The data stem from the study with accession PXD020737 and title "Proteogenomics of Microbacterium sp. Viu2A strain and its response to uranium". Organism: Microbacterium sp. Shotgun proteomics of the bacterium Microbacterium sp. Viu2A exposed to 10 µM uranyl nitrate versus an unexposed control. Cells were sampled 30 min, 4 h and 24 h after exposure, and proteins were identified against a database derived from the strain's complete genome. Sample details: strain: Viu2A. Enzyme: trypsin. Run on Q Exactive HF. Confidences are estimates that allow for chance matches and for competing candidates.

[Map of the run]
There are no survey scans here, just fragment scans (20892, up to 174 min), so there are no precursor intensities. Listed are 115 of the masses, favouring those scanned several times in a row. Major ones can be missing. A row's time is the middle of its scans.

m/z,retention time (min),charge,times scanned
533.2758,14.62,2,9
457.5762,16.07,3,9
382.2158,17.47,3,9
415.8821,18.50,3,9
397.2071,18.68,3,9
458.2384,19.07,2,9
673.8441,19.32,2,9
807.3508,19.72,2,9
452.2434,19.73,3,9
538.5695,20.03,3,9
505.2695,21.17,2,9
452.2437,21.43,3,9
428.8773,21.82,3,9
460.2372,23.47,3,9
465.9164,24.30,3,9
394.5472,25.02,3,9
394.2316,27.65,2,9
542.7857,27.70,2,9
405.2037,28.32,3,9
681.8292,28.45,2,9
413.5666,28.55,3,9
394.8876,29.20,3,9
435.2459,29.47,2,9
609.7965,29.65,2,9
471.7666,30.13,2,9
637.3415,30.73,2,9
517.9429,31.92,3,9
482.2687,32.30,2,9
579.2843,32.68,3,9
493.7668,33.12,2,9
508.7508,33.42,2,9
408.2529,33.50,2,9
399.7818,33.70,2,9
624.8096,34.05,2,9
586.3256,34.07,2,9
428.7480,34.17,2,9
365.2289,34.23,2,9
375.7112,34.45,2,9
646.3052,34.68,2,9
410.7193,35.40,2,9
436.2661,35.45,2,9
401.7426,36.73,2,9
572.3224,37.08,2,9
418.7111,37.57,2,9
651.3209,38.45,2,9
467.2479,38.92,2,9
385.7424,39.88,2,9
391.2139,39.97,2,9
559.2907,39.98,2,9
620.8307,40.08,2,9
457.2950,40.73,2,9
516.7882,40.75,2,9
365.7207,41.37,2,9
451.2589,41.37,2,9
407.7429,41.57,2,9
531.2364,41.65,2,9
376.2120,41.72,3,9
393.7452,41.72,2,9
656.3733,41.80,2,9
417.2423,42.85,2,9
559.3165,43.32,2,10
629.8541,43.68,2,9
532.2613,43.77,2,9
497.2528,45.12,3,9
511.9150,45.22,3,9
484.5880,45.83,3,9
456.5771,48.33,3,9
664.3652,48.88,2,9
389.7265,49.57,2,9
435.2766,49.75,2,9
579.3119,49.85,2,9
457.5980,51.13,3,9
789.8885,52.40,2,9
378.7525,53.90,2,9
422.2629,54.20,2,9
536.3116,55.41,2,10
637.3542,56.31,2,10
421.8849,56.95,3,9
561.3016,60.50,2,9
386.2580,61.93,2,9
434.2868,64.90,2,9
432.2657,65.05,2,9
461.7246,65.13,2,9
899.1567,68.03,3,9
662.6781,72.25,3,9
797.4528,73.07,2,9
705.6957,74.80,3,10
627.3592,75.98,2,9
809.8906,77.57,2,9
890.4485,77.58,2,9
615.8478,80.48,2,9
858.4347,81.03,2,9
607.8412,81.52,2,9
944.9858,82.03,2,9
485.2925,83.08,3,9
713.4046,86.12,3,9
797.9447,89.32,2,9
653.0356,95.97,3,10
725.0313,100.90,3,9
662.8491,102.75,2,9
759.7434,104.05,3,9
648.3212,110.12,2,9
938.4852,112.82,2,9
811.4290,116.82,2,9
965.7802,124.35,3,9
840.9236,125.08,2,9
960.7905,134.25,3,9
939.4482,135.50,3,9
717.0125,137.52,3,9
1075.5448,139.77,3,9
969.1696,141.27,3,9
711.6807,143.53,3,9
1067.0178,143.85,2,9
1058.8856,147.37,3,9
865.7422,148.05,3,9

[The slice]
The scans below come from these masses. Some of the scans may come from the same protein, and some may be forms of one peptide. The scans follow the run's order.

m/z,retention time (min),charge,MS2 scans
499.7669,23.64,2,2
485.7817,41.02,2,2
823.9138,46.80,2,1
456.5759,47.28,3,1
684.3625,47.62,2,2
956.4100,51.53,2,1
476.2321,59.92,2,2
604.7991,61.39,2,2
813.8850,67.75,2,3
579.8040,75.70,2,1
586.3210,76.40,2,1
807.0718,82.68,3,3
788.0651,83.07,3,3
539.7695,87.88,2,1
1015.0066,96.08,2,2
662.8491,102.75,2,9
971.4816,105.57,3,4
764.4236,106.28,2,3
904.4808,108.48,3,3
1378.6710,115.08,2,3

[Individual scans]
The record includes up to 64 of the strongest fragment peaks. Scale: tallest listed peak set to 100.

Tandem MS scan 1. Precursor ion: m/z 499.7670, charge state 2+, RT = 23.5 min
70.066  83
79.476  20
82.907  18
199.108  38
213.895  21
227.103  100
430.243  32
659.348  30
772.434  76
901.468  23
Fragment ions:
430.24,y4
659.35,y6 +TQ
772.43,y7 +L
901.47,y8 +E
227.10,b2 +PE
199.11,a2
70.07,imm. P
Possible sequences:
- PELTQPTGR (99%)
Source protein: SDR family oxidoreductase (F6W70_10895, A0AAD3X0M5, Microbacterium maritypicum)

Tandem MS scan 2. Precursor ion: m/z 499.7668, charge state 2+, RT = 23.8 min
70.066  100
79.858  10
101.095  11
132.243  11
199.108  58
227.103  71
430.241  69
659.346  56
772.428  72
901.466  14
Same precursor as scan 1 and at about the same time. Recurring here: that scan's b2, y4, y6, y7 and y8.
Fragment ions:
430.24,y4
659.35,y6 +TQ
772.43,y7 +L
901.47,y8 +E
227.10,b2 +PE
199.11,a2
70.07,imm. P
Possible sequences:
- PELTQPTGR (99%)
Source protein: SDR family oxidoreductase (F6W70_10895, A0AAD3X0M5, Microbacterium maritypicum)

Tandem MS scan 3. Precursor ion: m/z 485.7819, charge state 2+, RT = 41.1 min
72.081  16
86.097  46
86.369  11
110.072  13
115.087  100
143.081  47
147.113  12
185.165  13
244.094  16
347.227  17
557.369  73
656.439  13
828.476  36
Fragment ions:
147.11,y1 +K
347.23,y3 +TV
557.37,y5 +PL
656.44,y6 +V
828.48,y8 +GD
143.08,b2 +AA
115.09,a2
244.09,int AGD
72.08,imm. V
86.10,imm. L/I
Possible sequences:
- AAGDVPLTVK (99%)
Source protein: tRNA-dihydrouridine synthase (dusB, A0AAD4A0G5, Microbacterium maritypicum)

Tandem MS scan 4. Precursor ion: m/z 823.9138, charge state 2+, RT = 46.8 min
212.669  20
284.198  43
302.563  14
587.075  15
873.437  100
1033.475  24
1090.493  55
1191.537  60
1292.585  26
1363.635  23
Fragment ions:
873.44,y8
1033.48,y9 +C(cam)
1090.49,y10 +G
1191.54,y11 +T
1292.59,y12 +T
1363.64,y13 +A
284.20,b3 +GII
Possible sequences:
- GIIATTGC(cam)PSGEVQTR (80%)
- GLIATTGC(cam)PSGEVQTR (10%)
Source protein: DNA polymerase III subunit alpha (MLI01_10690, A0A4Y4B7F9, Microbacterium maritypicum)

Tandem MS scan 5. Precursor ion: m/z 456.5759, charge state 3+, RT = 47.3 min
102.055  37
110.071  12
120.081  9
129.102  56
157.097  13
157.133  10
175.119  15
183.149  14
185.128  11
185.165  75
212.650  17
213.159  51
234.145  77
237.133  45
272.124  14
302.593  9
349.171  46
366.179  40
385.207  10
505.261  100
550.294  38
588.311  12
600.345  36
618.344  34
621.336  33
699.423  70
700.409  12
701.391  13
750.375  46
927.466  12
Fragment ions:
234.15,y2 +SK
349.17,y3 +D
505.26,y5 +GV
618.34,y6 +L
237.13,b2 +VH
366.18,b3 +E
550.29,b5 +IA
621.34,b6 +A
750.38,b7 +E
129.10,y1-H2O
157.10,int GV
157.13,int IA-CO
185.13,int IA
272.12,int AAE
385.21,int EIAA
102.06,imm. E
110.07,imm. H
Possible sequences:
- VHEIAAELGVDSK (99%)
Source protein: Translation initiation factor IF-2 (infB, A0AAD4A005, Microbacterium maritypicum)

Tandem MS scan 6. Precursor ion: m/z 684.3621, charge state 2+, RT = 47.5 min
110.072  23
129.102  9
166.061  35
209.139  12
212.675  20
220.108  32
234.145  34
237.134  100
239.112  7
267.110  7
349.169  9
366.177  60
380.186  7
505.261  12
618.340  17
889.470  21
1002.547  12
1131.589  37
Same neutral mass as scan 5, in a different charge state and at about the same time. The peaks in common include scan 5's b2, b3, y2, y3, y5 and y6.
Fragment ions:
234.15,y2 +SK
349.17,y3 +D
505.26,y5 +GV
618.34,y6 +L
1002.55,y10
1131.59,y11 +E
237.13,b2 +VH
366.18,b3 +E
129.10,y1-H2O
209.14,a2
239.11,int HE-CO
267.11,int HE
110.07,imm. H
Possible sequences:
- VHEIAAELGVDSK (99%)
Source protein: Translation initiation factor IF-2 (infB, A0AAD4A005, Microbacterium maritypicum)

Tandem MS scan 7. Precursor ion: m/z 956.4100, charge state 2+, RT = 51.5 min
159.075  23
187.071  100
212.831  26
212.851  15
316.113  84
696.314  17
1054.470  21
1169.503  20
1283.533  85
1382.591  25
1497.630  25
Fragment ions:
696.31,y6
1054.47,y9 +TEQ
1169.50,y10 +D
1283.53,y11 +N
1382.59,y12 +V
1497.63,y13 +D
187.07,b2 +GE
316.11,b3 +E
159.08,a2
Possible sequences:
- GEEVDVNDTEQYDN(deam)GVK (90%)
Source protein: Sugar ABC transporter substrate-binding protein (xylF, A0A4Y4BA09, Microbacterium maritypicum)

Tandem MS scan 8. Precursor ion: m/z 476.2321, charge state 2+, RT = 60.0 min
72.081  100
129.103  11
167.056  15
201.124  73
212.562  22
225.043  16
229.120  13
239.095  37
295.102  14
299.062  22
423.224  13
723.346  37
Fragment ions:
423.22,y3 +FEK
723.35,y5 +WN
229.12,b2 +VE
129.10,y1-H2O
201.12,a2
72.08,imm. V
Possible sequences:
- VEWNFEK (85%)
Source protein: Glutathione peroxidase (NMQ05_07955, A0ACD4BAW9, Microbacterium maritypicum)

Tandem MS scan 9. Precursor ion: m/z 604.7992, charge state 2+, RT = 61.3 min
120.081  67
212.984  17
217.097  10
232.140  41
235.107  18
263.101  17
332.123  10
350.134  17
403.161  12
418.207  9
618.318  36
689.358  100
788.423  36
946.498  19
Fragment ions:
232.14,y2 +GR
418.21,y4 +AD
618.32,y6 +SL
689.36,y7 +A
788.42,y8 +V
946.50,y10 +SA
263.10,b2 +FD
350.13,b3 +S
332.12,b3-H2O
403.16,b4-H2O
235.11,a2
120.08,imm. F
Possible sequences:
- FDSAVASLADGR (99%)
Source protein: Aminoglycoside phosphotransferase domain-containing protein (MLI01_17330, A0A4Y4B521, Microbacterium maritypicum)

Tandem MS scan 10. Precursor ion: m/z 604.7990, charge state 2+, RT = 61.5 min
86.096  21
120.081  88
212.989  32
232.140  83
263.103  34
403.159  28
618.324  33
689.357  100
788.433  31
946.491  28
Same precursor as scan 9 and at about the same time. Recurring here: scan 9's b2, y2, y6, y7, y8 and y10.
Fragment ions:
232.14,y2 +GR
618.32,y6
689.36,y7 +A
788.43,y8 +V
946.49,y10 +SA
263.10,b2 +FD
403.16,b4-H2O
86.10,imm. L/I
120.08,imm. F
Possible sequences:
- FDSAVASLADGR (90%)
Source protein: Aminoglycoside phosphotransferase domain-containing protein (MLI01_17330, A0A4Y4B521, Microbacterium maritypicum)

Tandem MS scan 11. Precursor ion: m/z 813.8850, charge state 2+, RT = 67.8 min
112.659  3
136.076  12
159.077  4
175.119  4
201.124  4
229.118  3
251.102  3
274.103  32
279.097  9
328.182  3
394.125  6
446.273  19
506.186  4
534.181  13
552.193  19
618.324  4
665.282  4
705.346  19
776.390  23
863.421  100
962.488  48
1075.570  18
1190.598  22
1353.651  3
Fragment ions:
175.12,y1 +R
446.27,y4 +ASL
618.32,y6 +GD
705.35,y7 +S
776.39,y8 +A
863.42,y9 +S
962.49,y10 +V
1075.57,y11 +L
1190.60,y12 +D
1353.65,y13 +Y
159.08,b2 +TG
274.10,b3 +D
552.19,b5 +YD
665.28,b6 +L
534.18,b5-H2O
201.12,int SL
229.12,int DL
251.10,int DY-CO
279.10,int DY
394.13,int DYD
136.08,imm. Y
Possible sequences:
- TGDYDLVSASGDASLR (99%)
Source protein: Extracellular solute-binding protein (NMQ05_15380, A0ACD4B4I1, Microbacterium maritypicum)

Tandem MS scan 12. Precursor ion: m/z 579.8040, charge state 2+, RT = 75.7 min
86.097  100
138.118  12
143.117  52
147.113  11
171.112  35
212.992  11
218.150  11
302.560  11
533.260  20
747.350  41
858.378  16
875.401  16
Fragment ions:
147.11,y1 +K
218.15,y2 +A
533.26,y5 +ADE
747.35,y7 +DV
875.40,y8 +Q
171.11,b2 +GL
858.38,y8-NH3
143.12,a2
86.10,imm. L/I
Possible sequences:
- GLLQDVADEAK (99%)
Source protein: Extracellular solute-binding protein (PWF71_02390, A0AAJ5VC53, Microbacterium maritypicum)

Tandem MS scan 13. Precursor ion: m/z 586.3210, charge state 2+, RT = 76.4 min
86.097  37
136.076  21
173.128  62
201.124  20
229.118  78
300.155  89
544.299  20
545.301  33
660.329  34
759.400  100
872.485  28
Fragment ions:
545.30,y5
660.33,y6 +D
759.40,y7 +V
872.49,y8 +L
229.12,b2 +LD
300.16,b3 +A
201.12,a2
86.10,imm. L/I
Possible sequences:
- LDALVDELGAR (99%)
Source protein: 5-formyltetrahydrofolate cyclo-ligase (NMQ05_13395, A0ACD4B3L1, Microbacterium maritypicum)

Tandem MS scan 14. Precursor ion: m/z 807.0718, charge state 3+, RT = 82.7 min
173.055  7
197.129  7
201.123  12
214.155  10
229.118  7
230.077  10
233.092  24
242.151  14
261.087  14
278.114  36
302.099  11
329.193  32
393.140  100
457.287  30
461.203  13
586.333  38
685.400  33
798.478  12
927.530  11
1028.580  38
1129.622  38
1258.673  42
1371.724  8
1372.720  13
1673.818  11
Fragment ions:
329.19,y3 +PRG
457.29,y4 +K
586.33,y5 +E
685.40,y6 +V
798.48,y7 +L
927.53,y8 +E
1028.58,y9 +T
1129.62,y10 +T
1258.67,y11 +E
278.11,b2 +YN
393.14,b3 +D
261.09,b2-NH3
173.06,int GD
201.12,int DI-CO
214.16,int IQ-CO
229.12,int DI
230.08,int ND
242.15,int IQ
302.10,int GDE
Possible sequences:
- YNDIQIGDEIETTELVEKPRG (99%)
Source protein: Translation initiation factor IF-2 (infB, A0AAD4A005, Microbacterium maritypicum)

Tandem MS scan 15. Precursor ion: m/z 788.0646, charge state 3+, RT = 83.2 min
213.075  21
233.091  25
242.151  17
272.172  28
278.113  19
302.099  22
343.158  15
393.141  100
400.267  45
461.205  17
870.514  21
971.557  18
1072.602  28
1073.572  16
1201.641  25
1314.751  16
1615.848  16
Relative to scan 14, the neutral mass is about 57.02 Da lighter. Shared peaks include that scan's b2 and b3. Shifted by that mass: scan 14's y3 to 272.17 (y2 here), y4 to 400.27 (y3 here), y8 to 870.51 (y7 here), y9 to 971.56 (y8 here), y10 to 1072.60 (y9 here).
Fragment ions:
272.17,y2 +PR
400.27,y3 +K
870.51,y7
971.56,y8 +T
1072.60,y9 +T
1201.64,y10 +E
1314.75,y11 +I
1615.85,y14 +GDE
278.11,b2 +YN
393.14,b3 +D
242.15,int IQ
302.10,int GDE
Possible sequences:
- YNDIQIGDEIETTELVEKPR (99%)
Source protein: Translation initiation factor IF-2 (infB, A0AAD4A005, Microbacterium maritypicum)

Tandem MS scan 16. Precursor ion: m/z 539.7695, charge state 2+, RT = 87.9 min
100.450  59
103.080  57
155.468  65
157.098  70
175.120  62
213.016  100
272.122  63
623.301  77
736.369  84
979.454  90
Fragment ions:
175.12,y1 +R
623.30,y4 +DFW
736.37,y5 +I
979.45,y8 +GDA
157.10,b2 +VG
272.12,b3 +D
Possible sequences:
- VGDAIDFWR (85%)
- VGDALDFWR (15%)
Source protein: SDR family oxidoreductase (F6W70_10895, A0AAD3X0M5, Microbacterium maritypicum)

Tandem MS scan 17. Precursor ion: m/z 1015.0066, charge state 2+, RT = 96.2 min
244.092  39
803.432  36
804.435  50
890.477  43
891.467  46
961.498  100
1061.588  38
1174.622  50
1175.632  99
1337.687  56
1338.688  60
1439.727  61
Fragment ions:
803.43,y7
890.48,y8 +S
961.50,y9 +A
1174.62,y11 +NV
1337.69,y12 +Y
244.09,int NE
1338.69,y12 13C
Possible sequences:
- LANEYTYNVASPFLAAER (90%)
Source protein: Acyl-CoA carboxylase subunit beta (PWF71_05670, A0AAJ5VDB9, Microbacterium maritypicum)

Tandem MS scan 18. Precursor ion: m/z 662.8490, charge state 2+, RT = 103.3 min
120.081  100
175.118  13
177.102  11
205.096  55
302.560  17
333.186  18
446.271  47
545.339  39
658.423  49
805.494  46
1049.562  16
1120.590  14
Fragment ions:
175.12,y1 +R
333.19,y3 +SA
446.27,y4 +L
545.34,y5 +V
658.42,y6 +L
805.49,y7 +F
1049.56,y9 +DE
1120.59,y10 +A
205.10,b2 +FG
177.10,a2
120.08,imm. F
Possible sequences:
- FGADEFLVLSAR (99%)
Source protein: Co-chaperone GroES (groES, A0ACD4B8W6, Microbacterium maritypicum)

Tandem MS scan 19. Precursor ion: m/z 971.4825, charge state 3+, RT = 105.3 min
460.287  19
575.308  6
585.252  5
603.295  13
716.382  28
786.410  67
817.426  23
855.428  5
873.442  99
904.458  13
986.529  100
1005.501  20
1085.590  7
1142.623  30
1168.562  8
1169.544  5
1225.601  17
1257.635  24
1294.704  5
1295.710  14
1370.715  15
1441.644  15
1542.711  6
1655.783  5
Fragment ions:
460.29,y4
575.31,y5 +D
786.41,y7 +PN
873.44,y8 +S
986.53,y9 +L
1085.59,y10 +V
1142.62,y11 +G
1257.64,y12 +D
1370.72,y13 +L
603.30,b5
716.38,b6 +L
817.43,b7 +T
904.46,b8 +S
1005.50,b9 +T
1168.56,b10 +Y
1225.60,b11 +G
1441.64,b13 +SE
1542.71,b14 +T
1655.78,b15 +L
1169.54,b22 2+
855.43,y8-H2O
Possible sequences:
- RMDSILTSTYGSETLDGVLSPNDTLAR (99%)
Source protein: Sugar ABC transporter substrate-binding protein (xylF, A0A4Y4BA09, Microbacterium maritypicum)

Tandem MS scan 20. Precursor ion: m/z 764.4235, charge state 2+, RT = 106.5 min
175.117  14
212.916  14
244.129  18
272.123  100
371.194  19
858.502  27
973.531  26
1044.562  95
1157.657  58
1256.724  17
Fragment ions:
175.12,y1 +R
858.50,y8
973.53,y9 +D
1044.56,y10 +A
1157.66,y11 +L
1256.72,y12 +V
272.12,b3 +DGV
371.19,b4 +V
244.13,a3
Possible sequences:
- DGVVLADGLAIESLR (90%)
Source protein: Translation initiation factor IF-2 (infB, A0AAD4A005, Microbacterium maritypicum)

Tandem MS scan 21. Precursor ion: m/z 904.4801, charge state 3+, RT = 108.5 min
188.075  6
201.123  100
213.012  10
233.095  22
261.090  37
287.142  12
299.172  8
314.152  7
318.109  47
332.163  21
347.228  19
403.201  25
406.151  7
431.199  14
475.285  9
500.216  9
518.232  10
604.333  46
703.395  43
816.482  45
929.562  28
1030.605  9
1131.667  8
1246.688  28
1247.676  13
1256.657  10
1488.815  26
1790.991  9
Fragment ions:
347.23,y3 +SIK
475.29,y4 +Q
604.33,y5 +E
703.40,y6 +V
816.48,y7 +L
929.56,y8 +L
1030.61,y9 +T
1131.67,y10 +T
1246.69,y11 +D
1488.82,y13 +NK
201.12,b2 +SI
332.16,b3 +M
518.23,b5 +EG
314.15,b3-H2O
500.22,b5-H2O
233.10,int ME-CO
261.09,int ME
299.17,int GIQ
318.11,int MEG
431.20,int IMEG
Possible sequences:
- SIMEGIQYSTINKDTTLLVEQSIK (99%)
Source protein: Sugar ABC transporter substrate-binding protein (xylF, A0A4Y4BA09, Microbacterium maritypicum)

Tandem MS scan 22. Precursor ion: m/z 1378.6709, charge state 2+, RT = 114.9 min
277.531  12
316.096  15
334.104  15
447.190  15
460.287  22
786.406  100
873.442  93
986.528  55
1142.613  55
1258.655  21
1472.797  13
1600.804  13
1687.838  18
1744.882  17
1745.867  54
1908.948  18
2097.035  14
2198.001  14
Against scan 19, this peptide measures about 156.10 Da lighter. The peaks in common include that scan's y4, y7, y8, y9 and y11. Shifted by that mass: that scan's b5 to 447.19 (b4 here).
Fragment ions:
460.29,y4
786.41,y7 +PND
873.44,y8 +S
986.53,y9 +L
1142.61,y11 +GV
1600.80,y15
1687.84,y16 +S
1744.88,y17 +G
334.10,b3 +MDS
447.19,b4 +I
316.10,b3-H2O
Possible sequences:
- MDSILTSTYGSETLDGVLSPNDTLAR (90%)
Source protein: Sugar ABC transporter substrate-binding protein (xylF, A0A4Y4BA09, Microbacterium maritypicum)

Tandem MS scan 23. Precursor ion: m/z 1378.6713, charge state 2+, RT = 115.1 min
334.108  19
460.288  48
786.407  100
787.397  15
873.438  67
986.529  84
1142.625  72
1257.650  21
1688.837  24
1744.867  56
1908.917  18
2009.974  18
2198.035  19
The same precursor as scan 22 and at about the same time. Recurring here: scan 22's b3, y4, y7, y8, y9, y11 and y17.
Fragment ions:
460.29,y4
786.41,y7 +PND
873.44,y8 +S
986.53,y9 +L
1142.63,y11 +GV
1257.65,y12 +D
1744.87,y17
334.11,b3 +MDS
Possible sequences:
- MDSILTSTYGSETLDGVLSPNDTLAR (90%)
Source protein: Sugar ABC transporter substrate-binding protein (xylF, A0A4Y4BA09, Microbacterium maritypicum)

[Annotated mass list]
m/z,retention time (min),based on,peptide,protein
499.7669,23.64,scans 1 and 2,PELTQPTGR,SDR family oxidoreductase (A0AAD3X0M5)
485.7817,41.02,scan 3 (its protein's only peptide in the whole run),AAGDVPLTVK,dusB (rests on one peptide)
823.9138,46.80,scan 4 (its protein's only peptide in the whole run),GIIATTGC(cam)PSGEVQTR (I or L uncertain),DNA polymerase III subunit alpha (A0A4Y4B7F9) (rests on one peptide)
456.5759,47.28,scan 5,VHEIAAELGVDSK,infB
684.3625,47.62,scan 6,VHEIAAELGVDSK,infB
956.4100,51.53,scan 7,GEEVDVNDTEQYDN(deam)GVK,xylF
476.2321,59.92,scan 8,VEWNFEK,Glutathione peroxidase (A0ACD4BAW9)
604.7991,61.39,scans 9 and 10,FDSAVASLADGR,Aminoglycoside phosphotransferase domain-containing protein (A0A4Y4B521)
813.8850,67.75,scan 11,TGDYDLVSASGDASLR,Extracellular solute-binding protein (A0ACD4B4I1)
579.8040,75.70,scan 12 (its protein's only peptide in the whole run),GLLQDVADEAK,Extracellular solute-binding protein (A0AAJ5VC53) (rests on one peptide)
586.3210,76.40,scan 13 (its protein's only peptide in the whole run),LDALVDELGAR,5-formyltetrahydrofolate cyclo-ligase (A0ACD4B3L1) (rests on one peptide)
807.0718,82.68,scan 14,YNDIQIGDEIETTELVEKPRG,infB
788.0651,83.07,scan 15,YNDIQIGDEIETTELVEKPR,infB
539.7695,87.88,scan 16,VGDAIDFWR,SDR family oxidoreductase (A0AAD3X0M5)
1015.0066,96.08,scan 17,LANEYTYNVASPFLAAER,Acyl-CoA carboxylase subunit beta (A0AAJ5VDB9)
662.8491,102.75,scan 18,FGADEFLVLSAR,groES
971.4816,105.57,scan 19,RMDSILTSTYGSETLDGVLSPNDTLAR,xylF
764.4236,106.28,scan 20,DGVVLADGLAIESLR,infB
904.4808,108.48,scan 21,SIMEGIQYSTINKDTTLLVEQSIK,xylF
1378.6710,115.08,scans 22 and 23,MDSILTSTYGSETLDGVLSPNDTLAR,xylF

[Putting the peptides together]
- Scans 1, 2 and 16: 2 peptides of SDR family oxidoreductase (F6W70_10895, A0AAD3X0M5, Microbacterium maritypicum). These scans cover residues 2-10 and 421-429 of its 514 residues.
- Scans 5, 6, 14, 15 and 20: 4 peptides of Translation initiation factor IF-2 (infB, A0AAD4A005, Microbacterium maritypicum). These scans cover residues 7-19, 863-877 and 899-919 of its 919 residues.
- Scans 7, 19, 21, 22 and 23: 4 peptides of Sugar ABC transporter substrate-binding protein (xylF, A0A4Y4BA09, Microbacterium maritypicum). These scans cover residues 235-261, 289-312 and 320-336 of its 371 residues.